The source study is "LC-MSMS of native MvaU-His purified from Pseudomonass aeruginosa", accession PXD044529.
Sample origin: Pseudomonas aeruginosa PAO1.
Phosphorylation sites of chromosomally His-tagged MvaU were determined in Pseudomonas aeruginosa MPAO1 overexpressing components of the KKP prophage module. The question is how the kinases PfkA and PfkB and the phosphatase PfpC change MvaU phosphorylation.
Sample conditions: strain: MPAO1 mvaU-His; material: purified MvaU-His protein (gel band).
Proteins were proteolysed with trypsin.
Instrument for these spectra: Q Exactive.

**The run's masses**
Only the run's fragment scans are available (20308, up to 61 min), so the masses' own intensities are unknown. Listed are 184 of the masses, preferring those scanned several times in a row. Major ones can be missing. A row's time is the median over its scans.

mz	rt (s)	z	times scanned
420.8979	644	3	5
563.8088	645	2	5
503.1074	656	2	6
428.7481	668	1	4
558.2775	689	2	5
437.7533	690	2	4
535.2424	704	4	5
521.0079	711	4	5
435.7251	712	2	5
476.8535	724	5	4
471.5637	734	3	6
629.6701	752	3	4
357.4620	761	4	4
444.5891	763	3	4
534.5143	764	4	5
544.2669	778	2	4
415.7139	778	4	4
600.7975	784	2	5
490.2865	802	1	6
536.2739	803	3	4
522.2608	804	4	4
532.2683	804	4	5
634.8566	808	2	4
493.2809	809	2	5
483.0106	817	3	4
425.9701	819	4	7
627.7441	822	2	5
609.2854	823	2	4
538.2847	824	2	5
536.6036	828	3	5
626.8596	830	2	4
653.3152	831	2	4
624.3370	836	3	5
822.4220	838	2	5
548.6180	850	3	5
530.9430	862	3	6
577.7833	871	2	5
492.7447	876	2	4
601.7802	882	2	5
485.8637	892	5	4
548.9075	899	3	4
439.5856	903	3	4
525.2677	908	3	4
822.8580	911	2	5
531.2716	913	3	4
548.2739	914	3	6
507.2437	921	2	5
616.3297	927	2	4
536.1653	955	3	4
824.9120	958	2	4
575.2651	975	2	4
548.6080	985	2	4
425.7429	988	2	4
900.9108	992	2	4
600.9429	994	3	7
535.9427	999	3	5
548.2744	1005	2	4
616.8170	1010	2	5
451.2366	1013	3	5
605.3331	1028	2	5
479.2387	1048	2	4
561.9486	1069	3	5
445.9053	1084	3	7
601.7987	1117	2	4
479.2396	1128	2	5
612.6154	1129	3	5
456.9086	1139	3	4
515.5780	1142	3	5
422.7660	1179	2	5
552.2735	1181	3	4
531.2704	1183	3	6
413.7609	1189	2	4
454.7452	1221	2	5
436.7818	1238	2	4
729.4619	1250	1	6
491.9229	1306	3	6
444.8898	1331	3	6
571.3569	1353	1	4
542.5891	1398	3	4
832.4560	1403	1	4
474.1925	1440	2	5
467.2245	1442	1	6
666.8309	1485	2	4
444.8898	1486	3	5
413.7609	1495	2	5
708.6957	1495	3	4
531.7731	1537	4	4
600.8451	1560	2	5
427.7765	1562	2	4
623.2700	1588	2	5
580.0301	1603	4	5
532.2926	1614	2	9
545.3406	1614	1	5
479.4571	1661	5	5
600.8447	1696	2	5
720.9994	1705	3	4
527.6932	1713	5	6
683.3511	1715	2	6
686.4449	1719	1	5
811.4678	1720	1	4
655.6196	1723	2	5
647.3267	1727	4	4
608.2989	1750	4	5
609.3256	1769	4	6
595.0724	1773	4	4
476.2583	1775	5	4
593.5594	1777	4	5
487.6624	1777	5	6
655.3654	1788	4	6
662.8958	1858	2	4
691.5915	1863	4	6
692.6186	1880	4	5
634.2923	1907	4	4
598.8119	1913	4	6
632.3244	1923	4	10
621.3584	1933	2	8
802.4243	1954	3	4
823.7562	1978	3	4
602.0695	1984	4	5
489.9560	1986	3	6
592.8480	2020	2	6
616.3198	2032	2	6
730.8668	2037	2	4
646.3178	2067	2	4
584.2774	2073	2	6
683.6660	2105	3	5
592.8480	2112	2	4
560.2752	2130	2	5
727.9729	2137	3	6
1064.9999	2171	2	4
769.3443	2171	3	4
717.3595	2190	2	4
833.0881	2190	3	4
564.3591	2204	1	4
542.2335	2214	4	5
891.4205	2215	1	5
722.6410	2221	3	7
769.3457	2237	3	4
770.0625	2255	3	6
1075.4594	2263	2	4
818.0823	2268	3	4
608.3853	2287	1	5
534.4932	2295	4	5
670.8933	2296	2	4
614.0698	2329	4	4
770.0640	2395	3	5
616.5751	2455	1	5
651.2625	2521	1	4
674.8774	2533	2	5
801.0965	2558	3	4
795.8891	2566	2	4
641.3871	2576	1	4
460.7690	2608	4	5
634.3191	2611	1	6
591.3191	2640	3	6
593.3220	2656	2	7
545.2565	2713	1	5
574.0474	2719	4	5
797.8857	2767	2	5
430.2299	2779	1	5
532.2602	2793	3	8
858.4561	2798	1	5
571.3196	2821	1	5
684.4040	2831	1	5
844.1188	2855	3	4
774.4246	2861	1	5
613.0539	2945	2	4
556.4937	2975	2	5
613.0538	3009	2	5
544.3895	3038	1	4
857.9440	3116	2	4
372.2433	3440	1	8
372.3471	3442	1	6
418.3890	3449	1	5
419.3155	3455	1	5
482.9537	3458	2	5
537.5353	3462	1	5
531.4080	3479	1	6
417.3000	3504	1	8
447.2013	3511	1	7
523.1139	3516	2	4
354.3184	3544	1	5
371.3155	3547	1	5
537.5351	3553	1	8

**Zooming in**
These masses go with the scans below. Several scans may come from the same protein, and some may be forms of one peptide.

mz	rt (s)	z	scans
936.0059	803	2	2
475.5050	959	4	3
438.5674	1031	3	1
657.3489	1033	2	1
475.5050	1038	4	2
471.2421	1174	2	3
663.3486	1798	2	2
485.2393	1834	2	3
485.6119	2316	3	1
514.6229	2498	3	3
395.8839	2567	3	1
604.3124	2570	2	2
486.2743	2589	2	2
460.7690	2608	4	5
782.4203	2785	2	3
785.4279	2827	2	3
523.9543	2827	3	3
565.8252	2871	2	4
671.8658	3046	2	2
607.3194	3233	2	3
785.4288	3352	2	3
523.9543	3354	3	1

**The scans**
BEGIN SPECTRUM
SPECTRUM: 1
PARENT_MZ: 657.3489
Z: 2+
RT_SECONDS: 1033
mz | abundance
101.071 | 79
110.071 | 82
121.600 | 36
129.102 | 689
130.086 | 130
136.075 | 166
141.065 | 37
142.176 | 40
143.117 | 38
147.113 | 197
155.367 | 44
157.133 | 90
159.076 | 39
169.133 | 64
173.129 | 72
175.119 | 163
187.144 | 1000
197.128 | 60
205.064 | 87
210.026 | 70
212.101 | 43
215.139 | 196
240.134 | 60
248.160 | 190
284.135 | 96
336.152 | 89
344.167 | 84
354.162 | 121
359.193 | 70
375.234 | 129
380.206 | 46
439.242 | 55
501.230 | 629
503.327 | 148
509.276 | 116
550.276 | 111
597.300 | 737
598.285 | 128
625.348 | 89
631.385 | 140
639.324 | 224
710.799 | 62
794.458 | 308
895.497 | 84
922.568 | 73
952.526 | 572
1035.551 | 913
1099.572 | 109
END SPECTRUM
Candidate: TLM(+15.99)GTYQKSLR (99%)
Peak identities:
m/z 187.144: a2
m/z 1035.551: y9-CH4SO
m/z 952.526: y8
m/z 794.458: y6
m/z 215.139: b2
m/z 136.075: immonium Y
m/z 175.119: y1
m/z 503.327: y4
m/z 631.385: y5
m/z 375.234: y3
m/z 550.276: y9²⁺
m/z 1099.572: y9
m/z 625.348: p-CH4SO²⁺
m/z 895.497: y7
m/z 344.167: b3-H2O
m/z 101.071: immonium Q
m/z 197.128: b2-H2O
m/z 439.242: y7-H2O²⁺

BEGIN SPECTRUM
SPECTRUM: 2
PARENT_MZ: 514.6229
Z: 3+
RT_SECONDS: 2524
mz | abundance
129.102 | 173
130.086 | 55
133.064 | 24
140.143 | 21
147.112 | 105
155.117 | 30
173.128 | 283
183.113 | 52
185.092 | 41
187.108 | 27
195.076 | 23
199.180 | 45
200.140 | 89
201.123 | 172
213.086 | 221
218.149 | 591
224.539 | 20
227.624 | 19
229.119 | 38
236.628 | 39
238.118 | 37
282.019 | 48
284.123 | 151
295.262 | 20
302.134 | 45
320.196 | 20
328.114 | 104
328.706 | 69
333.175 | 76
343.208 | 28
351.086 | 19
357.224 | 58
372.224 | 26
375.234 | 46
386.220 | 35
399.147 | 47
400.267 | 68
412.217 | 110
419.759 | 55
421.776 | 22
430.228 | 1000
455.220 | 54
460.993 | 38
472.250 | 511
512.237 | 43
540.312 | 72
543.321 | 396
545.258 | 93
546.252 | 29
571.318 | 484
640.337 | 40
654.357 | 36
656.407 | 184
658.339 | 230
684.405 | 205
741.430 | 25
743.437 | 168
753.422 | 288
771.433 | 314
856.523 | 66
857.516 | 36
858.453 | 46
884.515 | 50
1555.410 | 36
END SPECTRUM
Candidate: SLRDVISLLDPDAK (99%)
Peak identities:
m/z 430.228: y4
m/z 218.149: y2
m/z 472.250: b4
m/z 571.318: b5
m/z 543.321: a5
m/z 771.433: b7
m/z 753.422: b7-H2O
m/z 173.128: a2
m/z 658.339: y6
m/z 213.086: internal DP
m/z 684.405: b6
m/z 656.407: a6
m/z 129.102: y1-H2O
m/z 201.123: b2
m/z 743.437: a7
m/z 284.123: internal PDA
m/z 412.217: y4-H2O
m/z 147.112: y1
m/z 328.114: internal DPD
m/z 545.258: y5
m/z 200.140: y2-H2O
m/z 333.175: y3
m/z 856.523: a8
m/z 357.224: b3
m/z 130.086: y1-NH3
m/z 455.220: b4-NH3
m/z 183.113: b2-H2O
m/z 884.515: b8
m/z 399.147: internal DPDA
m/z 858.453: y8
m/z 185.092: internal DP-CO
m/z 236.628: b4²⁺
m/z 229.119: internal LD
m/z 386.220: b7²⁺
m/z 227.624: b4-H2O²⁺

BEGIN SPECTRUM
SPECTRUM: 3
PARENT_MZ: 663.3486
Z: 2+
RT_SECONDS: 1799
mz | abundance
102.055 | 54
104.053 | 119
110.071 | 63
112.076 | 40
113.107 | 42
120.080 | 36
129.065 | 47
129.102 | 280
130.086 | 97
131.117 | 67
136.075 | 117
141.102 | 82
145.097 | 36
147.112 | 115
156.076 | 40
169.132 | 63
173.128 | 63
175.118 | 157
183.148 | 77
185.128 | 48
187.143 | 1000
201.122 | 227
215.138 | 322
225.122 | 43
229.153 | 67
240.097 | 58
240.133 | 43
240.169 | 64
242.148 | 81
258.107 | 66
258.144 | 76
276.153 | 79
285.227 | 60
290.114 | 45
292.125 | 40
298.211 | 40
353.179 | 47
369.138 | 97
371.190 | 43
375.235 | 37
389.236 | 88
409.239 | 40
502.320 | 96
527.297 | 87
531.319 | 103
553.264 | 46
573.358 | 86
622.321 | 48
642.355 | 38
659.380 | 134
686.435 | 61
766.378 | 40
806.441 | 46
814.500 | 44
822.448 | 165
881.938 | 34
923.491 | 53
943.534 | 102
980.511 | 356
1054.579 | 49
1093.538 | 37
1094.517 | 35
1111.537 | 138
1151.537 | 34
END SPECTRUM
Compared with scan 1, the neutral mass is about 12.00 Da heavier. Recurring here: scan 1's b2, y1 and y3.
Candidate: TLMGTYQK(+27.99)SLR (85%)
Peak identities:
m/z 187.143: a2
m/z 980.511: y8
m/z 215.138: b2
m/z 201.122: internal SL
m/z 822.448: y6
m/z 175.118: y1
m/z 1111.537: y9
m/z 659.380: y5
m/z 104.053: immonium M
m/z 136.075: immonium Y
m/z 531.319: y4
m/z 173.128: internal SL-CO
m/z 923.491: y7
m/z 290.114: internal MGT
m/z 292.125: internal YQ
m/z 642.355: y5-NH3
m/z 1093.538: y9-H2O
m/z 375.235: y3
m/z 1094.517: y9-NH3

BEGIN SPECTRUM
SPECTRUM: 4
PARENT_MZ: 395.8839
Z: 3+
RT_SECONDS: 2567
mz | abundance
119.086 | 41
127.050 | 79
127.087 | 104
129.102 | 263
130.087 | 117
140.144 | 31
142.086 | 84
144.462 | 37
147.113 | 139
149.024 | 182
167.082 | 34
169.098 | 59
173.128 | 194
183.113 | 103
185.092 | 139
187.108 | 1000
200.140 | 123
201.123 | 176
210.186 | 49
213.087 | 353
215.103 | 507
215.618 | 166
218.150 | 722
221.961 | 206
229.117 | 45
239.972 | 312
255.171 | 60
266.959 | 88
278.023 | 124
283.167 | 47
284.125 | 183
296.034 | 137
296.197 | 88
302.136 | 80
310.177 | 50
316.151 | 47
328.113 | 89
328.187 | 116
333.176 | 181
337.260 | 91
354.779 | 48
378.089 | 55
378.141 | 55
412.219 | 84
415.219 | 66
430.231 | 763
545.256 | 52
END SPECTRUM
Relative to scan 2, this peptide measures about 356.22 Da lighter. Recurring here: that scan's y1, y2, y3, y4 and y5. Shifted by that mass: scan 2's b5 to 215.103 (b2 here), b6 to 328.187 (b3 here), b7 to 415.219 (b4 here).
Candidate: DVISLLDPDAK (99%)
Peak identities:
m/z 187.108: a2
m/z 430.231: y4
m/z 218.150: y2
m/z 215.103: b2
m/z 213.087: internal DP
m/z 129.102: y1-H2O
m/z 284.125: internal PDA
m/z 333.176: y3
m/z 201.123: y2-NH3
m/z 215.618: y4²⁺
m/z 185.092: internal DP-CO
m/z 147.113: y1
m/z 200.140: y2-H2O
m/z 130.087: y1-NH3
m/z 328.187: b3
m/z 328.113: internal DPD
m/z 412.219: y4-H2O
m/z 415.219: b4
m/z 545.256: y5
m/z 310.177: b3-H2O
m/z 316.151: y3-NH3
m/z 229.117: internal LD

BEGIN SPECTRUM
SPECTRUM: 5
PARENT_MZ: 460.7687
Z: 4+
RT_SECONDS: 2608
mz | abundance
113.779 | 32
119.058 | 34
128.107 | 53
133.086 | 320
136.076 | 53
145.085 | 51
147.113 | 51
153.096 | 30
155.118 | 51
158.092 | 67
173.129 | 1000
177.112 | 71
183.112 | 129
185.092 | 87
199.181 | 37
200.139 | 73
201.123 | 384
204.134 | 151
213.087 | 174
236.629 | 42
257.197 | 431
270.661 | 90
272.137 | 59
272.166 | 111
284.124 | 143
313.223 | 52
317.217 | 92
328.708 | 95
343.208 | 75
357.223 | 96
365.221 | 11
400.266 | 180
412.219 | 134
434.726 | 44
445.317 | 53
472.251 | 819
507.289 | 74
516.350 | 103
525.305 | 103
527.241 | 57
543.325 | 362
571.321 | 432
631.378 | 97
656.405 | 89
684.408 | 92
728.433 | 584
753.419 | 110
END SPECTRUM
Relative to scan 2, this peptide measures about 298.20 Da heavier. The peaks in common include that scan's b2, b3, b4, b4²⁺, b5, b6 and y1. Moved by the same mass: scan 2's y2 to 516.350 (y5 here), y3 to 631.378 (y6 here), y4 to 728.433 (y7 here).
Candidate: SLRDVISLLDPDAKIGK (99%)
Peak identities:
m/z 173.129: a2
m/z 472.251: b4
m/z 728.433: y7
m/z 571.321: b5
m/z 201.123: b2
m/z 543.325: a5
m/z 213.087: internal DP
m/z 204.134: y2
m/z 284.124: internal PDA
m/z 412.219: internal PDAK
m/z 183.112: b2-H2O
m/z 753.419: b7-H2O
m/z 525.305: internal PDAKI
m/z 516.350: y5
m/z 631.378: y6
m/z 357.223: b3
m/z 684.408: b6
m/z 317.217: y3
m/z 656.405: a6
m/z 185.092: internal DP-CO
m/z 200.139: internal AK
m/z 272.137: internal RD
m/z 445.317: y4
m/z 313.223: internal AKI
m/z 147.113: y1
m/z 236.629: b4²⁺

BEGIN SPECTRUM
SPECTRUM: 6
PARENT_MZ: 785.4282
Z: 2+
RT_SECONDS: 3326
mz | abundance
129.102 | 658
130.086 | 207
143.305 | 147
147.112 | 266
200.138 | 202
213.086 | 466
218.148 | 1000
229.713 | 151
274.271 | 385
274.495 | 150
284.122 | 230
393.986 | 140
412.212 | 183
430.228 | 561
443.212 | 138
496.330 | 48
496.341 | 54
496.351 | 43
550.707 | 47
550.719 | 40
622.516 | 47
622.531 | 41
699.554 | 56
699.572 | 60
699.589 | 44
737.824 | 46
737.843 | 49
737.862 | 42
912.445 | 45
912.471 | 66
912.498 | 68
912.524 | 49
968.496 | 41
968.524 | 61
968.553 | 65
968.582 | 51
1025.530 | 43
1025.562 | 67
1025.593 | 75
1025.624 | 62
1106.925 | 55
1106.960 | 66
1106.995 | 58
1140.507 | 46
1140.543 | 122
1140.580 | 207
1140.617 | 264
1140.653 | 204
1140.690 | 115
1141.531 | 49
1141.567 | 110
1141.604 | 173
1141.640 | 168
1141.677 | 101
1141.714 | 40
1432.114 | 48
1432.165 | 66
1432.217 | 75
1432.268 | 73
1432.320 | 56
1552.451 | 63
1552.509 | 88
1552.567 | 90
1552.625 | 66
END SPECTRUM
Candidate: (+27.99)-SLRDVISLLDPDAK (10%); else SLRDVIS(+27.99)LLDPDAK (10%); else S(+27.99)LRDVISLLDPDAK (10%)
The fragments leave the site open.
Peak identities (best match):
m/z 218.148: y2
m/z 129.102: y1-H2O
m/z 430.228: y4
m/z 147.112: y1
m/z 1140.617: b10
m/z 284.122: internal PDA
m/z 130.086: y1-NH3
m/z 200.138: y2-H2O
m/z 1025.593: b9

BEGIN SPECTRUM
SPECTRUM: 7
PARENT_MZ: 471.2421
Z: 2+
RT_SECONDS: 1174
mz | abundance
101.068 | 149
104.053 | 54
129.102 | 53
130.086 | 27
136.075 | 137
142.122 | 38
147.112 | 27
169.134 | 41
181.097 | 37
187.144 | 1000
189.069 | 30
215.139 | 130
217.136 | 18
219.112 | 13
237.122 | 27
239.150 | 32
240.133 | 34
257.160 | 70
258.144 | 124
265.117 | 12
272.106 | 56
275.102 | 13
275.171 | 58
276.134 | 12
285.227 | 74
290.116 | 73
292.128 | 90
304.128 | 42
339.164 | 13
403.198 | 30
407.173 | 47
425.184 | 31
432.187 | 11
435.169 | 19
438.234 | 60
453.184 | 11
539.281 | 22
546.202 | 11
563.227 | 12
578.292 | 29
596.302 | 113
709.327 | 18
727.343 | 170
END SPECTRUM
Compared with scan 3, this peptide measures about 384.21 Da lighter. Shared peaks include that scan's b2. Moved by the same mass: that scan's y5 to 275.171 (y2 here), y6 to 438.234 (y3 here), y7 to 539.281 (y4 here), y8 to 596.302 (y5 here).
Candidate: TLMGTYQK (99%)
Peak identities:
m/z 187.144: a2
m/z 727.343: y6
m/z 136.075: immonium Y
m/z 215.139: b2
m/z 258.144: y2-NH3
m/z 596.302: y5
m/z 292.128: internal YQ
m/z 290.116: internal MGT
m/z 257.160: y2-H2O
m/z 438.234: y3
m/z 275.171: y2
m/z 272.106: internal MGT-H2O
m/z 104.053: immonium M
m/z 129.102: y1-H2O
m/z 403.198: b4
m/z 189.069: internal MG
m/z 578.292: y5-H2O
m/z 237.122: internal TY-CO
m/z 147.112: y1
m/z 130.086: y1-NH3
m/z 539.281: y4
m/z 709.327: y6-H2O
m/z 265.117: internal TY

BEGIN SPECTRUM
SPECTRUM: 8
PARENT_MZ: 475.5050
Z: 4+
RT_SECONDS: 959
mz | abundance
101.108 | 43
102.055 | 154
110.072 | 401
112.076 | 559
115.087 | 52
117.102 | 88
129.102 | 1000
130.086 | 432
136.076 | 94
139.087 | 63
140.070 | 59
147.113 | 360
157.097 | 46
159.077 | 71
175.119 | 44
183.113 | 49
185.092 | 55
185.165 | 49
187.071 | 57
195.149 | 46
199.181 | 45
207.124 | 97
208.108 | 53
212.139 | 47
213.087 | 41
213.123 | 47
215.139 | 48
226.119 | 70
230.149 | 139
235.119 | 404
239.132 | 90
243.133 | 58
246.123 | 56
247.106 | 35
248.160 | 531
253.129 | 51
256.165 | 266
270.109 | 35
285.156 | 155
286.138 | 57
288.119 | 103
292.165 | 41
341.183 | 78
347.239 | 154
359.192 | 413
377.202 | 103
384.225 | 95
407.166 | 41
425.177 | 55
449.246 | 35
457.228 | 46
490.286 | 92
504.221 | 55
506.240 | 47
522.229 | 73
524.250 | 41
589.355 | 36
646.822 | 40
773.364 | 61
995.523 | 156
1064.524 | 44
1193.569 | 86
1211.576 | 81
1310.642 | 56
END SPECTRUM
Candidate: (+27.99)-VKQYKNPHTGEVIETK (35%); else VK(+27.99)QYKNPHTGEVIETK (5%)
The fragments leave the site open.
Peak identities (best match):
m/z 129.102: y1-H2O
m/z 248.160: y2
m/z 130.086: y1-NH3
m/z 359.192: y3-H2O
m/z 110.072: immonium H
m/z 147.113: y1
m/z 256.165: b2
m/z 995.523: y9-H2O
m/z 102.055: immonium E
m/z 230.149: y2-H2O
m/z 288.119: internal TGE
m/z 377.202: y3
m/z 384.225: b3
m/z 136.076: immonium Y
m/z 490.286: y4
m/z 522.229: internal PHTGE
m/z 286.138: internal GEV
m/z 1310.642: b11
m/z 425.177: internal HTGE
m/z 101.108: immonium K
m/z 646.822: b11-H2O²⁺
m/z 589.355: y5
m/z 270.109: internal TGE-H2O

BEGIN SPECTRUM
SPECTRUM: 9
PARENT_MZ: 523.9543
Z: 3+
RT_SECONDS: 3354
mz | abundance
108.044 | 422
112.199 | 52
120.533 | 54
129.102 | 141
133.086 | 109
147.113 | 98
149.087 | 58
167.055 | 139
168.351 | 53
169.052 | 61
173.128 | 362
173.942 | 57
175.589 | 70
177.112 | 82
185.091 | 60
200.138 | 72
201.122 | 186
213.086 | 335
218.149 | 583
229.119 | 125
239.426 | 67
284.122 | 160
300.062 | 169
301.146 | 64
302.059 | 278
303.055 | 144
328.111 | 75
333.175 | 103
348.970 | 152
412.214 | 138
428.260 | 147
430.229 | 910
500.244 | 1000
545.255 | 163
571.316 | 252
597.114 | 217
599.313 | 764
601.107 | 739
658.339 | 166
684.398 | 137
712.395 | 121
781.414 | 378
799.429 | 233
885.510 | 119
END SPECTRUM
Relative to scan 2, this peptide measures about 27.99 Da heavier. Recurring here: scan 2's y1, y2, y3, y4, y5 and y6. Shifted by that mass: that scan's b2 to 229.119, b4 to 500.244, b5 to 599.313, b6 to 712.395, b7 to 799.429.
Candidate: (+27.99)-SLRDVISLLDPDAK (70%); else S(+27.99)LRDVISLLDPDAK (15%)
The fragments leave the site open.
Peak identities (best match):
m/z 500.244: b4
m/z 430.229: y4
m/z 599.313: b5
m/z 218.149: y2
m/z 781.414: b7-H2O
m/z 213.086: internal DP
m/z 571.316: a5
m/z 799.429: b7
m/z 201.122: a2
m/z 658.339: y6
m/z 545.255: y5
m/z 284.122: internal PDA
m/z 129.102: y1-H2O
m/z 412.214: y4-H2O
m/z 684.398: a6
m/z 229.119: b2
m/z 712.395: b6
m/z 333.175: y3
m/z 147.113: y1
m/z 328.111: internal DPD
m/z 200.138: y2-H2O
m/z 185.091: internal DP-CO

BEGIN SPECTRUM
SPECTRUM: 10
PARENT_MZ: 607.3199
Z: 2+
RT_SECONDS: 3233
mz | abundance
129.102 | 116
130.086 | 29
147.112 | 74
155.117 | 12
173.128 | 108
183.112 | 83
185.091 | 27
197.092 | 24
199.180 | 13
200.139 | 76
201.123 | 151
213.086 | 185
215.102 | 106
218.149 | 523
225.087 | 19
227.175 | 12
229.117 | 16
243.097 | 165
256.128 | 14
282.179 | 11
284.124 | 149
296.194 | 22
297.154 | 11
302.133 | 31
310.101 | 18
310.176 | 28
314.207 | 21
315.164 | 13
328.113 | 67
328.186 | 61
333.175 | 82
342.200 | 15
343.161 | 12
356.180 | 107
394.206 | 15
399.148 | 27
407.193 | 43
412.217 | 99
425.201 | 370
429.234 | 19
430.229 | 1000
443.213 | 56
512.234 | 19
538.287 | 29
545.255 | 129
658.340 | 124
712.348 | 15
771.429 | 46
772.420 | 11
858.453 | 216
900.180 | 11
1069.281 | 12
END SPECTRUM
Against scan 4, this peptide measures about 28.00 Da heavier. The peaks in common include that scan's y1, y2, y3, y4 and y5. Moved by the same mass: scan 4's b2 to 243.097, b3 to 356.180, b4 to 443.213.
Candidate: (+27.99)-DVISLLDPDAK (90%)
Peak identities:
m/z 430.229: y4
m/z 218.149: y2
m/z 425.201: b4-H2O
m/z 858.453: y8
m/z 213.086: internal DP
m/z 243.097: b2
m/z 201.123: y2-NH3
m/z 284.124: internal PDA
m/z 545.255: y5
m/z 658.340: y6
m/z 129.102: y1-H2O
m/z 356.180: b3
m/z 215.102: a2
m/z 412.217: y4-H2O
m/z 333.175: y3
m/z 200.139: y2-H2O
m/z 147.112: y1
m/z 328.113: internal DPD
m/z 328.186: a3
m/z 443.213: b4
m/z 771.429: y7
m/z 130.086: y1-NH3
m/z 538.287: b5-H2O
m/z 399.148: internal DPDA
m/z 185.091: internal DP-CO
m/z 296.194: internal ISL-H2O
m/z 314.207: internal ISL
m/z 429.234: internal SLLD
m/z 225.087: b2-H2O
m/z 229.117: internal LD
m/z 342.200: internal LLD
m/z 315.164: y3-H2O
m/z 199.180: internal LL-CO
m/z 227.175: internal LL

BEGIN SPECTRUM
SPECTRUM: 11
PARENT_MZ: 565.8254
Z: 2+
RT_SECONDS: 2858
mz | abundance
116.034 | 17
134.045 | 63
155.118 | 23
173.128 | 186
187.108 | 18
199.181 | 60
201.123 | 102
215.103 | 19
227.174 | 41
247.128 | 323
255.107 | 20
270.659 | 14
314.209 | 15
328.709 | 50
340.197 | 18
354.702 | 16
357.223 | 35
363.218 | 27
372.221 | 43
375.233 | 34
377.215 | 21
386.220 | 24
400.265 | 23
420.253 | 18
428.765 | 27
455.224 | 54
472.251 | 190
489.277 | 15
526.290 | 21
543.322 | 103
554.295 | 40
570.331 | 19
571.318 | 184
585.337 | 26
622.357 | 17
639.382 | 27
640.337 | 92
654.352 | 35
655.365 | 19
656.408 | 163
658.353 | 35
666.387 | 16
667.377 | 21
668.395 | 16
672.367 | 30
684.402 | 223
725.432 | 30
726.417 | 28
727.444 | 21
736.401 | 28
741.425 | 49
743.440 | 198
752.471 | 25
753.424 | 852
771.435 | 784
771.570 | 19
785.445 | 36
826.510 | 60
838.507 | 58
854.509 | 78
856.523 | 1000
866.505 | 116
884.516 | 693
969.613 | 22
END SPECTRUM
Compared with scan 2, the neutral mass is about 411.21 Da lighter. The peaks in common include that scan's b2, b3, b4, b5, b6, b7, b7²⁺ and b8. Moved by the same mass: scan 2's y5 to 134.045 (y1 here), y6 to 247.128 (y2 here).
Candidate: SLRDVISLLD (99%)
Peak identities:
m/z 856.523: a8
m/z 753.424: b7-H2O
m/z 771.435: b7
m/z 884.516: b8
m/z 247.128: y2
m/z 684.402: b6
m/z 743.440: a7
m/z 472.251: b4
m/z 173.128: a2
m/z 571.318: b5
m/z 656.408: a6
m/z 866.505: b8-H2O
m/z 543.322: a5
m/z 201.123: b2
m/z 134.045: y1
m/z 199.181: internal LL-CO
m/z 455.224: b4-NH3
m/z 227.174: internal LL
m/z 554.295: b5-NH3
m/z 357.223: b3
m/z 386.220: b7²⁺
m/z 377.215: b7-H2O²⁺
m/z 667.377: b6-NH3
m/z 215.103: internal DV
m/z 340.197: b3-NH3
m/z 187.108: internal DV-CO
m/z 116.034: y1-H2O
m/z 666.387: b6-H2O
m/z 314.209: internal ISL

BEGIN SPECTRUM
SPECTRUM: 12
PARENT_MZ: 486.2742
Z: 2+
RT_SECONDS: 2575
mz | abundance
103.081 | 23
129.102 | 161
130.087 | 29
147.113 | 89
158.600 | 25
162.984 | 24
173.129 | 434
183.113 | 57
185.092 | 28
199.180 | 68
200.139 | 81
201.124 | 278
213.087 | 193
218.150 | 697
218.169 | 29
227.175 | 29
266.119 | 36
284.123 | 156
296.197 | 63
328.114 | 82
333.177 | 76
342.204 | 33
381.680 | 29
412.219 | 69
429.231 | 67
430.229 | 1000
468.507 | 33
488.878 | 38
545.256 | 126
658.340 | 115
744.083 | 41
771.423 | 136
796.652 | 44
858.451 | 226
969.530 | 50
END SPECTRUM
Relative to scan 4, the neutral mass is about 214.10 Da lighter. Recurring here: that scan's y1, y2, y3, y4 and y5. Moved by the same mass: scan 4's b4 to 201.124 (b2 here).
Candidate: ISLLDPDAK (99%)
Peak identities:
m/z 430.229: y4
m/z 218.150: y2
m/z 173.129: a2
m/z 201.124: b2
m/z 858.451: y8
m/z 213.087: internal DP
m/z 129.102: y1-H2O
m/z 284.123: internal PDA
m/z 771.423: y7
m/z 545.256: y5
m/z 658.340: y6
m/z 147.113: y1
m/z 328.114: internal DPD
m/z 200.139: y2-H2O
m/z 333.177: y3
m/z 412.219: y4-H2O
m/z 199.180: internal LL-CO
m/z 429.231: internal SLLD
m/z 296.197: b3-H2O
m/z 183.113: b2-H2O
m/z 342.204: internal LLD
m/z 227.175: internal LL
m/z 130.087: y1-NH3
m/z 185.092: internal DP-CO

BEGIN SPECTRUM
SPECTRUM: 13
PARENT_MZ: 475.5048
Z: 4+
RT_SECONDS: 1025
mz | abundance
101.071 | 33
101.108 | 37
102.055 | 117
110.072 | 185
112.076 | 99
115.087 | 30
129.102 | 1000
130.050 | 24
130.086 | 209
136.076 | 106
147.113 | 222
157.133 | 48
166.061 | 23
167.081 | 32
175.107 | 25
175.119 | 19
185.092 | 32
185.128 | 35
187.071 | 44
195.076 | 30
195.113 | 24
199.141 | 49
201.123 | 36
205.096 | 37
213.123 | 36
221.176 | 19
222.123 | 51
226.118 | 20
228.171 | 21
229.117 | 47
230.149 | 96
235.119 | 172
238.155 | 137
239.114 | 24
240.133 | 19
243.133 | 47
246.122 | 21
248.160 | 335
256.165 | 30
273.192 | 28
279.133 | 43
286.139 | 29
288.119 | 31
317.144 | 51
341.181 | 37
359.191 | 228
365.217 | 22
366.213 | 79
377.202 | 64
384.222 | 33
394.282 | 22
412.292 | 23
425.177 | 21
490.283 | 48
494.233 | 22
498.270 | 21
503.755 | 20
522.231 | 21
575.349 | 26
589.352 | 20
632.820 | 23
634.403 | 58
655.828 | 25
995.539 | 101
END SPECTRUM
Candidate: (+27.99)-VKQYKNPHTGEVIETK (35%)
Peak identities:
m/z 129.102: y1-H2O
m/z 248.160: y2
m/z 359.191: y3-H2O
m/z 147.113: y1
m/z 130.086: y1-NH3
m/z 110.072: immonium H
m/z 235.119: internal PH
m/z 238.155: b2-H2O
m/z 102.055: immonium E
m/z 136.076: immonium Y
m/z 230.149: y2-H2O
m/z 366.213: b3-H2O
m/z 377.202: y3
m/z 490.283: y4
m/z 243.133: internal IE
m/z 229.117: internal EV
m/z 187.071: internal GE
m/z 101.108: immonium K
m/z 201.123: internal EV-CO
m/z 384.222: b3
m/z 101.071: immonium Q
m/z 288.119: internal TGE
m/z 256.165: b2
m/z 286.139: internal GEV
m/z 655.828: b11²⁺
m/z 239.114: internal HT
m/z 498.270: y9-H2O²⁺
m/z 228.171: a2
m/z 522.231: internal PHTGE
m/z 425.177: internal HTGE
m/z 503.755: b8-NH3²⁺
m/z 589.352: y5

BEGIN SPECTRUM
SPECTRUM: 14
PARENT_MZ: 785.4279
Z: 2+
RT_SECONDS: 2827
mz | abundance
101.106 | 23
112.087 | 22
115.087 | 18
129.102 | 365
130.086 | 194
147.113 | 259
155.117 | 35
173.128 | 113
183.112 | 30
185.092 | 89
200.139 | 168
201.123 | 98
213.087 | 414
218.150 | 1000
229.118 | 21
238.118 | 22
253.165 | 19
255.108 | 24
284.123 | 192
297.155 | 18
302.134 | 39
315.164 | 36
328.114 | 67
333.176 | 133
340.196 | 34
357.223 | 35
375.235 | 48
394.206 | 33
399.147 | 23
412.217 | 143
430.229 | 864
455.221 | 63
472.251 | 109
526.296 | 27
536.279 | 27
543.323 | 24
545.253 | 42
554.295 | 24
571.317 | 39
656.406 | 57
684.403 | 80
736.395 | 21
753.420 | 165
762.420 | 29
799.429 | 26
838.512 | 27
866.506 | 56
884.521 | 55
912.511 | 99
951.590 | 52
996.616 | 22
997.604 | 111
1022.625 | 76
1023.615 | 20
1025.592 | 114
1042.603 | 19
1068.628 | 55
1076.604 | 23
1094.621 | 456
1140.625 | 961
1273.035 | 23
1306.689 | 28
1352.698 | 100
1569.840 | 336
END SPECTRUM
Compared with scan 2, the neutral mass is about 27.99 Da heavier. The peaks in common include scan 2's b4, b5, b6, y1, y2, y3, y4 and y5. Moved by the same mass: that scan's b7 to 799.429, b8 to 912.511.
Candidate: SLRDVIS(+27.99)LLDPDAK (60%)
Peak identities:
m/z 218.150: y2
m/z 1140.625: b10
m/z 430.229: y4
m/z 213.087: internal DP
m/z 129.102: y1-H2O
m/z 1569.840: p
m/z 147.113: y1
m/z 130.086: y1-NH3
m/z 284.123: internal PDA
m/z 200.139: y2-H2O
m/z 753.420: y7-H2O
m/z 412.217: y4-H2O
m/z 333.176: y3
m/z 1025.592: b9
m/z 173.128: a2
m/z 997.604: a9
m/z 472.251: b4
m/z 1352.698: b12
m/z 912.511: b8
m/z 201.123: b2
m/z 185.092: internal DP-CO
m/z 684.403: b6
m/z 328.114: internal DPD
m/z 455.221: b4-NH3
m/z 656.406: a6
m/z 884.521: a8
m/z 545.253: y5
m/z 571.317: b5
m/z 315.164: y3-H2O
m/z 357.223: b3
m/z 340.196: b3-NH3
m/z 183.112: b2-H2O
m/z 799.429: b7
m/z 543.323: a5
m/z 554.295: b5-NH3
m/z 399.147: internal DPDA
m/z 101.106: immonium K
m/z 112.087: immonium R-NH3
m/z 229.118: internal IS(+27.99)

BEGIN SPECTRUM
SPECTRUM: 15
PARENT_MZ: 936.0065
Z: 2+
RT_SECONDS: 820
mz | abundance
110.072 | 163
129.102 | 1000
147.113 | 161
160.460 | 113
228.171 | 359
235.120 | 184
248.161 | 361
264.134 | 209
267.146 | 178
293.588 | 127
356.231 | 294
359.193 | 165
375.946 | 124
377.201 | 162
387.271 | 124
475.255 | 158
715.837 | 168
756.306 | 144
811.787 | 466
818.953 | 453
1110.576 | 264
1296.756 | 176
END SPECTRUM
Candidate: VKQYKNPHTGEVIETK (90%)
Peak identities:
m/z 129.102: y1-H2O
m/z 248.161: y2
m/z 228.171: b2
m/z 356.231: b3
m/z 1110.576: y10
m/z 359.193: y3-H2O
m/z 110.072: immonium H
m/z 377.201: y3
m/z 147.113: y1

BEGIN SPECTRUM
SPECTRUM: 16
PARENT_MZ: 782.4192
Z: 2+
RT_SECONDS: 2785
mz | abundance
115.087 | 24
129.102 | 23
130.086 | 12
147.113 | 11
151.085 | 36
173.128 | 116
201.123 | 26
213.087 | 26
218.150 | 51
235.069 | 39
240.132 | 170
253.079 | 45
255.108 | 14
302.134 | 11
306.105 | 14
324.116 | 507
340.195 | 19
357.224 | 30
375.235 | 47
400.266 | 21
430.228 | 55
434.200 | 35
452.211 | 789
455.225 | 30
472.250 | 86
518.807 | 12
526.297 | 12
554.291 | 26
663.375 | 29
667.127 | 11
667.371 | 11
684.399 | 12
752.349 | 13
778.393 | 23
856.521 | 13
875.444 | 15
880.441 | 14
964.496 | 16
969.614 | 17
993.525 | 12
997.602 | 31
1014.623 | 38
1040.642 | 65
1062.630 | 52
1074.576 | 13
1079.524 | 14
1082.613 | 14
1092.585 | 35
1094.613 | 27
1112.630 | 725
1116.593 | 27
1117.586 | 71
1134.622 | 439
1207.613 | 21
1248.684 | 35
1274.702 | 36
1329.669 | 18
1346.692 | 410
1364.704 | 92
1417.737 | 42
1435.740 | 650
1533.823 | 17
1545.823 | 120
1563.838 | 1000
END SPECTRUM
Against scan 2, the neutral mass is about 21.98 Da heavier. Recurring here: that scan's b2, b3, b4, b6, y1 and y2. Shifted by that mass: that scan's y4 to 452.211, y8 to 880.441.
Candidate: SLRDVISLLDPDAK + a sodium ion in place of a proton (+21.982 Da) (site open) (90%)
Peak identities:
m/z 1563.838: p
m/z 452.211: y4
m/z 1112.630: b10
m/z 1346.692: b12
m/z 173.128: a2
m/z 472.250: b4
m/z 218.150: y2
m/z 1417.737: b13
m/z 235.069: internal PD(+21.98)
m/z 434.200: y4-H2O
m/z 1092.585: y10
m/z 997.602: b9
m/z 455.225: b4-NH3
m/z 357.224: b3
m/z 1094.613: b10-H2O
m/z 213.087: internal DP
m/z 554.291: b5-NH3
m/z 201.123: b2
m/z 129.102: y1-H2O
m/z 1207.613: y11
m/z 340.195: b3-NH3
m/z 1329.669: b12-NH3
m/z 969.614: a9
m/z 306.105: internal PD(+21.98)A
m/z 880.441: y8
m/z 1074.576: y10-H2O
m/z 130.086: y1-NH3
m/z 684.399: b6
m/z 993.525: y9
m/z 147.113: y1
m/z 667.371: b6-NH3

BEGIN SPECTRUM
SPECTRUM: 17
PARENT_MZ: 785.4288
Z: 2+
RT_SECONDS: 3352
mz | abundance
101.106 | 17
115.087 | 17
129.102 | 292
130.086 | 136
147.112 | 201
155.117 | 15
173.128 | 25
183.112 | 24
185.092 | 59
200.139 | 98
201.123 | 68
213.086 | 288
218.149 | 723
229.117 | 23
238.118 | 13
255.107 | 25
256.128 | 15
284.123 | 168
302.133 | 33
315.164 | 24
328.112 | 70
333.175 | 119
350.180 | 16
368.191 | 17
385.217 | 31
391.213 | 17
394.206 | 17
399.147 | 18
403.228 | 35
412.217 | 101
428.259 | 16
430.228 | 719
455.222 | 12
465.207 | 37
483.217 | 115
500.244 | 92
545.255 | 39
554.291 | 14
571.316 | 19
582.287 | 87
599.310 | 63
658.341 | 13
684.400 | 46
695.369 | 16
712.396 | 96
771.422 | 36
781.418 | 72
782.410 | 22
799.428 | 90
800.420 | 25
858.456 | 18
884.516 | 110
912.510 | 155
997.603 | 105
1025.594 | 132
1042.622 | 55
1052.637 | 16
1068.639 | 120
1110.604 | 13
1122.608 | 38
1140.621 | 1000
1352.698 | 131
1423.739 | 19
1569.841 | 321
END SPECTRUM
Relative to scan 2, the neutral mass is about 28.00 Da heavier. Shared peaks include scan 2's y1, y2, y3, y4, y5, y6 and y8. Moved by the same mass: scan 2's b2 to 229.117, b3 to 385.217, b4 to 500.244, b5 to 599.310, b6 to 712.396.
Candidate: (+27.99)-SLRDVISLLDPDAK (80%); else S(+27.99)LRDVISLLDPDAK (10%)
The fragments leave the site open.
Peak identities (best match):
m/z 1140.621: b10
m/z 218.149: y2
m/z 430.228: y4
m/z 1569.841: p
m/z 129.102: y1-H2O
m/z 213.086: internal DP
m/z 147.112: y1
m/z 284.123: internal PDA
m/z 912.510: b8
m/z 130.086: y1-NH3
m/z 1025.594: b9
m/z 1352.698: b12
m/z 333.175: y3
m/z 483.217: b4-NH3
m/z 884.516: a8
m/z 997.603: a9
m/z 412.217: y4-H2O
m/z 200.139: y2-H2O
m/z 712.396: b6
m/z 500.244: b4
m/z 799.428: b7
m/z 582.287: b5-NH3
m/z 781.418: b7-H2O
m/z 328.112: internal DPD
m/z 201.123: a2
m/z 599.310: b5
m/z 185.092: internal DP-CO
m/z 684.400: a6
m/z 545.255: y5
m/z 1122.608: b10-H2O
m/z 771.422: y7
m/z 385.217: b3
m/z 315.164: y3-H2O
m/z 229.117: b2
m/z 571.316: a5
m/z 1423.739: b13
m/z 399.147: internal DPDA
m/z 858.456: y8
m/z 101.106: immonium K
m/z 368.191: b3-NH3
m/z 391.213: b7-H2O²⁺
m/z 695.369: b6-NH3
m/z 658.341: y6

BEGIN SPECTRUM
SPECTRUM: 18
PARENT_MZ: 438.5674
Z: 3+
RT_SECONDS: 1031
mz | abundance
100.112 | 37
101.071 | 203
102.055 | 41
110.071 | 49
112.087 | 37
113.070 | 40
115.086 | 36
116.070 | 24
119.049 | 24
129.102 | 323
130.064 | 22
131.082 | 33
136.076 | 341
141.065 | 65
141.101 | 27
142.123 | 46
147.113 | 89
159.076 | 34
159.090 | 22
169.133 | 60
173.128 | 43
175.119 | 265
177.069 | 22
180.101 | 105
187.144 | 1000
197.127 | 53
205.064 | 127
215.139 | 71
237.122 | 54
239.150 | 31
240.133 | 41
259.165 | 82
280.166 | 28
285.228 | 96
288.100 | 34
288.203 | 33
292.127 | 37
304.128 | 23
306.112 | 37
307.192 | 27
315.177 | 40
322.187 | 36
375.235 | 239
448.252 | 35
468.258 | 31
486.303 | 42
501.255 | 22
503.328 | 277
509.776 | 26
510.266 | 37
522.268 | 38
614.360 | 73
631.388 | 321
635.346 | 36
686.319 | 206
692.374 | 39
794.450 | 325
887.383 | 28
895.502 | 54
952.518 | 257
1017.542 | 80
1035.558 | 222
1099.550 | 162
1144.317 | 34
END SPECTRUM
The same neutral mass as scan 1, at another charge and at about the same time. Recurring here: that scan's y1, y3, y4, y5, y6, y7, y8 and y9.
Candidate: TLM(+15.99)GTYQKSLR (99%)
Peak identities:
m/z 187.144: a2
m/z 136.076: immonium Y
m/z 794.450: y6
m/z 631.388: y5
m/z 503.328: y4
m/z 175.119: y1
m/z 952.518: y8
m/z 375.235: y3
m/z 1035.558: y9-CH4SO
m/z 101.071: immonium Q
m/z 1099.550: y9
m/z 205.064: internal M(+15.99)G
m/z 614.360: y5-NH3
m/z 215.139: b2
m/z 141.065: internal GT-H2O
m/z 895.502: y7
m/z 197.127: b2-H2O
m/z 486.303: y4-NH3
m/z 112.087: immonium R-NH3
m/z 292.127: internal YQ
m/z 306.112: internal M(+15.99)GT
m/z 448.252: y7²⁺
m/z 288.100: internal M(+15.99)GT-H2O
m/z 159.076: internal GT
m/z 131.082: internal GT-CO
m/z 288.203: y2
m/z 307.192: y5-H2O²⁺
m/z 177.069: internal M(+15.99)G-CO

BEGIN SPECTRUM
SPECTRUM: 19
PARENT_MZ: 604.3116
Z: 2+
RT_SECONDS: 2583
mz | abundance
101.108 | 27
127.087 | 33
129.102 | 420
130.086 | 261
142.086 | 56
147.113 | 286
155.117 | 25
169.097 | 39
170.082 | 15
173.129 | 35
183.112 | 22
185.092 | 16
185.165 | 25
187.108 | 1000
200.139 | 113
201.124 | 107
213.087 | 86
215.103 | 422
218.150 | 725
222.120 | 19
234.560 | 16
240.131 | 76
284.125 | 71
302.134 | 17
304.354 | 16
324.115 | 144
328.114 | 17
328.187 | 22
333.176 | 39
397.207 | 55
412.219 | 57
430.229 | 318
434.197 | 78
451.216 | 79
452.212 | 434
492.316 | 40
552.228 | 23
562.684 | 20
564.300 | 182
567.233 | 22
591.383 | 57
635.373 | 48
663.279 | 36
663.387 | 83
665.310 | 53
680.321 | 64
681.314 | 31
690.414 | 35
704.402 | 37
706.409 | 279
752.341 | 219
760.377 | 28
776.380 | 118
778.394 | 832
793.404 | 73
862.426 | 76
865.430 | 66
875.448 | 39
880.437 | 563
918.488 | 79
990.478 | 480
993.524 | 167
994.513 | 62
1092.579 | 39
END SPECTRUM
Relative to scan 4, this peptide measures about 21.98 Da heavier. The peaks in common include scan 4's b2, b3, y1, y2, y3 and y4. Shifted by that mass: that scan's y5 to 567.233.
Candidate: DVISLLDPDAK + a sodium ion in place of a proton (+21.982 Da) (site open) (90%)
Peak identities:
m/z 187.108: a2
m/z 778.394: b7
m/z 218.150: y2
m/z 880.437: y8
m/z 990.478: b9
m/z 215.103: b2
m/z 129.102: y1-H2O
m/z 430.229: y4
m/z 147.113: y1
m/z 130.086: y1-NH3
m/z 993.524: y9
m/z 776.380: y7-NH3
m/z 200.139: y2-H2O
m/z 201.124: y2-NH3
m/z 213.087: internal PD
m/z 451.216: internal SLLD(+21.98)
m/z 862.426: y8-H2O
m/z 793.404: y7
m/z 284.125: y5²⁺
m/z 680.321: y6
m/z 412.219: y4-H2O
m/z 397.207: y7²⁺
m/z 875.448: b8
m/z 333.176: y3
m/z 101.108: immonium K
m/z 567.233: y5
m/z 328.187: b3
m/z 185.092: internal PD-CO

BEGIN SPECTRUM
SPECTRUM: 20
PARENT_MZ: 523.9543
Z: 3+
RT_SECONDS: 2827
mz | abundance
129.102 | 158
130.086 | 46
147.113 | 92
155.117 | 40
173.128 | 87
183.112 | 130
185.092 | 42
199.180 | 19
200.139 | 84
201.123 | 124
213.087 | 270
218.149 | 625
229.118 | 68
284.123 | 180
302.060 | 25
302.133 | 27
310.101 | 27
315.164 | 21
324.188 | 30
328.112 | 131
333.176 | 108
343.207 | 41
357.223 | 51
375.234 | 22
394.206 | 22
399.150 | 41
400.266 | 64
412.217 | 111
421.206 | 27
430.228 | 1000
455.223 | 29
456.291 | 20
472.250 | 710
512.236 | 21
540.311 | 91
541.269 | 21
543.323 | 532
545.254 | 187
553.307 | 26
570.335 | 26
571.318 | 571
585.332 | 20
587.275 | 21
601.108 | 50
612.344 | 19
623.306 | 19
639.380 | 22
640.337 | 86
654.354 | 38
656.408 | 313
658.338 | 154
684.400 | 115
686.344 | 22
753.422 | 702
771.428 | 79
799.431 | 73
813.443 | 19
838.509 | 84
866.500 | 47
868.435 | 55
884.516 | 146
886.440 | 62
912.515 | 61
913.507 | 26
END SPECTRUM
Compared with scan 2, this peptide measures about 27.99 Da heavier. Shared peaks include that scan's b5, b6, y1, y2, y3, y4, y5 and y6. Shifted by that mass: that scan's b7 to 799.431, b8 to 912.515.
Candidate: SLRDVIS(+27.99)LLDPDAK (80%)
Peak identities:
m/z 430.228: y4
m/z 472.250: b4
m/z 218.149: y2
m/z 571.318: b5
m/z 543.323: a5
m/z 656.408: a6
m/z 213.087: internal DP
m/z 545.254: y5
m/z 284.123: internal PDA
m/z 129.102: y1-H2O
m/z 658.338: y6
m/z 884.516: a8
m/z 328.112: internal DPD
m/z 183.112: b2-H2O
m/z 201.123: b2
m/z 684.400: b6
m/z 412.217: y4-H2O
m/z 333.176: y3
m/z 147.113: y1
m/z 173.128: a2
m/z 200.139: y2-H2O
m/z 771.428: y7
m/z 799.431: b7
m/z 229.118: internal IS(+27.99)
m/z 912.515: b8
m/z 868.435: y8-H2O
m/z 357.223: b3
m/z 130.086: y1-NH3
m/z 185.092: internal DP-CO
m/z 399.150: internal DPDA
m/z 455.223: b4-NH3
m/z 553.307: b5-H2O
m/z 315.164: y3-H2O

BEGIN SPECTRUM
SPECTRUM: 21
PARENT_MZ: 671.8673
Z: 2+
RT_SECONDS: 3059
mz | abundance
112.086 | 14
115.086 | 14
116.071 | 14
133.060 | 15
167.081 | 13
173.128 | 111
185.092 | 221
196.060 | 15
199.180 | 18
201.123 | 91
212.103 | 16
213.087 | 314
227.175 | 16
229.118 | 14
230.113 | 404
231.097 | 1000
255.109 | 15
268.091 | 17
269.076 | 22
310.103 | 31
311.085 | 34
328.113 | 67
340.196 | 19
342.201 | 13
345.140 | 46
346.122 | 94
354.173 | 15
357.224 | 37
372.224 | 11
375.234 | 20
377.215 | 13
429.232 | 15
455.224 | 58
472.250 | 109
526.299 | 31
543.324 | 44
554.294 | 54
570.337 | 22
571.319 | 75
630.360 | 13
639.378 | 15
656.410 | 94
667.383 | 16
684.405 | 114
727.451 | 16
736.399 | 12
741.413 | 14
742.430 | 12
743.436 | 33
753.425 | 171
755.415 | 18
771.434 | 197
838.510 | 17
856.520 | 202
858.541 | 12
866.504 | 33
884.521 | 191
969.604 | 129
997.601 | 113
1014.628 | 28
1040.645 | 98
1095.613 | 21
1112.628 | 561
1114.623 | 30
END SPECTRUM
Against scan 2, this peptide measures about 199.13 Da lighter. The peaks in common include scan 2's b2, b3, b4, b5, b6, b7 and b8. Moved by the same mass: scan 2's y4 to 231.097 (y2 here), y5 to 346.122 (y3 here).
Candidate: SLRDVISLLDPD (99%)
Peak identities:
m/z 231.097: y2
m/z 1112.628: b10
m/z 213.087: y2-H2O
m/z 856.520: a8
m/z 771.434: b7
m/z 884.521: b8
m/z 753.425: b7-H2O
m/z 969.604: a9
m/z 684.405: b6
m/z 997.601: b9
m/z 173.128: a2
m/z 472.250: b4
m/z 346.122: y3
m/z 656.410: a6
m/z 201.123: b2
m/z 571.319: b5
m/z 328.113: y3-H2O
m/z 455.224: b4-NH3
m/z 554.294: b5-NH3
m/z 543.324: a5
m/z 357.224: b3
m/z 866.504: b8-H2O
m/z 743.436: a7
m/z 340.196: b3-NH3
m/z 199.180: internal LL-CO
m/z 227.175: internal LL
m/z 429.232: internal SLLD
m/z 229.118: internal LD
m/z 112.086: immonium R-NH3
m/z 377.215: b7-H2O²⁺
m/z 342.201: internal LLD

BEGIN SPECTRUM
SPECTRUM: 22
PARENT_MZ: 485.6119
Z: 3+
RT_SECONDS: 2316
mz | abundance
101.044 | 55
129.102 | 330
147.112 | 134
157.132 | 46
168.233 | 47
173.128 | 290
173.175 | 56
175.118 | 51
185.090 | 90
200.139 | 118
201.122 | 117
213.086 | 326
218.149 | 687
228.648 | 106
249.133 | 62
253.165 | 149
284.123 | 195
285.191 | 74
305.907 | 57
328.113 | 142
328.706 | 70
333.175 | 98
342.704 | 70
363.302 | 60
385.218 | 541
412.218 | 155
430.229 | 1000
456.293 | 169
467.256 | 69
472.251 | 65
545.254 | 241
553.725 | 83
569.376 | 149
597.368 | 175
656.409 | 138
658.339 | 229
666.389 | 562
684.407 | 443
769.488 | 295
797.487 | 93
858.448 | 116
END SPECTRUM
Relative to scan 2, this peptide measures about 87.03 Da lighter. Shared peaks include that scan's y1, y2, y3, y4, y5, y6 and y8. Shifted by that mass, divided by the ion's charge: that scan's b4 to 385.218 (b3 here), b6 to 597.368 (b5 here), b7 to 684.407 (b6 here), b7²⁺ to 342.704 (b6²⁺ here), b8 to 797.487 (b7 here).
Candidate: LRDVISLLDPDAK (99%)
Peak identities:
m/z 430.229: y4
m/z 218.149: y2
m/z 666.389: b6-H2O
m/z 385.218: b3
m/z 684.407: b6
m/z 129.102: y1-H2O
m/z 213.086: internal DP
m/z 769.488: a7
m/z 545.254: y5
m/z 658.339: y6
m/z 284.123: internal PDA
m/z 597.368: b5
m/z 412.218: y4-H2O
m/z 569.376: a5
m/z 253.165: b2-NH3
m/z 328.113: internal DPD
m/z 656.409: a6
m/z 147.112: y1
m/z 200.139: y2-H2O
m/z 201.122: y2-NH3
m/z 858.448: y8
m/z 333.175: y3
m/z 797.487: b7
m/z 185.090: internal DP-CO
m/z 342.704: b6²⁺
m/z 467.256: b4-NH3

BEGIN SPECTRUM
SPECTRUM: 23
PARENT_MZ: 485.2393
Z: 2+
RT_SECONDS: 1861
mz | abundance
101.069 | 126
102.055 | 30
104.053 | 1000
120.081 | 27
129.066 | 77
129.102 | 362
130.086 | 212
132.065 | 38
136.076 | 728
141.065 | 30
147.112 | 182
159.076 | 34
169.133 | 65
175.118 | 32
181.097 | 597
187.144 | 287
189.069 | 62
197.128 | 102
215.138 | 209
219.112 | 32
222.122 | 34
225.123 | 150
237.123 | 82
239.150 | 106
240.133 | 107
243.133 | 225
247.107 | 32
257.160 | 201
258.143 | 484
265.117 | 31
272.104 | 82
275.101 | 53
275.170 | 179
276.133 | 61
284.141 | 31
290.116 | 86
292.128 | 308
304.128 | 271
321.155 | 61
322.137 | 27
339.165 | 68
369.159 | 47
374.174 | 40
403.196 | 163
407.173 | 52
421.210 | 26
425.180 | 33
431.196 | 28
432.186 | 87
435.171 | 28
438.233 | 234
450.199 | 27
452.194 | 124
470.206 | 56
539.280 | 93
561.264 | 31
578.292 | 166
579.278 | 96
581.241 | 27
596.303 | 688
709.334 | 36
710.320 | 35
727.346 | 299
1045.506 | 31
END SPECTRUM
Relative to scan 7, the neutral mass is about 27.99 Da heavier. Recurring here: scan 7's y1, y2, y3, y4, y5 and y6. Shifted by that mass: scan 7's b2 to 243.133, b4 to 431.196.
Candidate: (+27.99)-TLMGTYQK (85%)
Peak identities:
m/z 104.053: immonium M
m/z 136.076: immonium Y
m/z 596.303: y5
m/z 258.143: y2-NH3
m/z 129.102: y1-H2O
m/z 292.128: internal YQ
m/z 727.346: y6
m/z 304.128: internal GTY-H2O
m/z 438.233: y3
m/z 243.133: b2
m/z 130.086: y1-NH3
m/z 215.138: a2
m/z 257.160: y2-H2O
m/z 147.112: y1
m/z 275.170: y2
m/z 578.292: y5-H2O
m/z 225.123: b2-H2O
m/z 579.278: y5-NH3
m/z 539.280: y4
m/z 290.116: internal MGT
m/z 272.104: internal MGT-H2O
m/z 237.123: internal TY-CO
m/z 189.069: internal MG
m/z 374.174: b3
m/z 709.334: y6-H2O
m/z 710.320: y6-NH3
m/z 159.076: internal GT
m/z 247.107: internal TY-H2O
m/z 265.117: internal TY
m/z 102.055: a1
m/z 141.065: internal GT-H2O
m/z 431.196: b4
m/z 450.199: internal GTYQ
m/z 322.137: internal GTY
m/z 421.210: y3-NH3

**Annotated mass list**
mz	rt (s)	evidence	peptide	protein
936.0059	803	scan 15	VKQYKNPHTGEVIETK	mvaT
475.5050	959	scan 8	(+27.99)-VKQYKNPHTGEVIETK (only a guess)	mvaT, if the peptide is right
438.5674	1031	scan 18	TLM(+15.99)GTYQKSLR	mvaT
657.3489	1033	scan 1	TLM(+15.99)GTYQKSLR	mvaT
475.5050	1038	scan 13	(+27.99)-VKQYKNPHTGEVIETK (only a guess)	mvaT, if the peptide is right
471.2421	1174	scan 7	TLMGTYQK	mvaT
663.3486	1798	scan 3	TLMGTYQK(+27.99)SLR	mvaT
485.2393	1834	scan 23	(+27.99)-TLMGTYQK	mvaT
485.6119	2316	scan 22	LRDVISLLDPDAK	mvaT
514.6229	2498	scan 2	SLRDVISLLDPDAK	mvaT
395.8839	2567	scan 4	DVISLLDPDAK	mvaT
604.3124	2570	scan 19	DVISLLDPDAK + a sodium ion in place of a proton (+21.982 Da) (site open)	mvaT
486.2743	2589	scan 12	ISLLDPDAK	mvaT
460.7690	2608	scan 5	SLRDVISLLDPDAKIGK	mvaT
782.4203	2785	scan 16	SLRDVISLLDPDAK with a sodium ion in place of a proton (+21.982 Da); the site is not settled	mvaT
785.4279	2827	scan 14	SLRDVIS(+27.99)LLDPDAK (uncertain)	mvaT, if the peptide is right
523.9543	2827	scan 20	SLRDVIS(+27.99)LLDPDAK (uncertain)	mvaT, if the peptide is right
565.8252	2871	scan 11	SLRDVISLLD	mvaT
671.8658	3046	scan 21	SLRDVISLLDPD	mvaT
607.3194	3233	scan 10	(+27.99)-DVISLLDPDAK	mvaT
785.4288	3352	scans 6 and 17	(+27.99)-SLRDVISLLDPDAK (site uncertain)	mvaT
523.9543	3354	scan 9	(+27.99)-SLRDVISLLDPDAK (site uncertain)	mvaT

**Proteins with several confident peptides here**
- Scans 1, 2, 3, 4, 5, 7, 9, 10, 11, 12, 15, 16, 17, 18, 19, 21, 22 and 23: 10 peptides of MvaT (mvaT, Q9HW86). These scans cover residues 42-66 and 82-97 of its 124 residues. Scans 6, 8, 13, 14 and 20 may belong here too.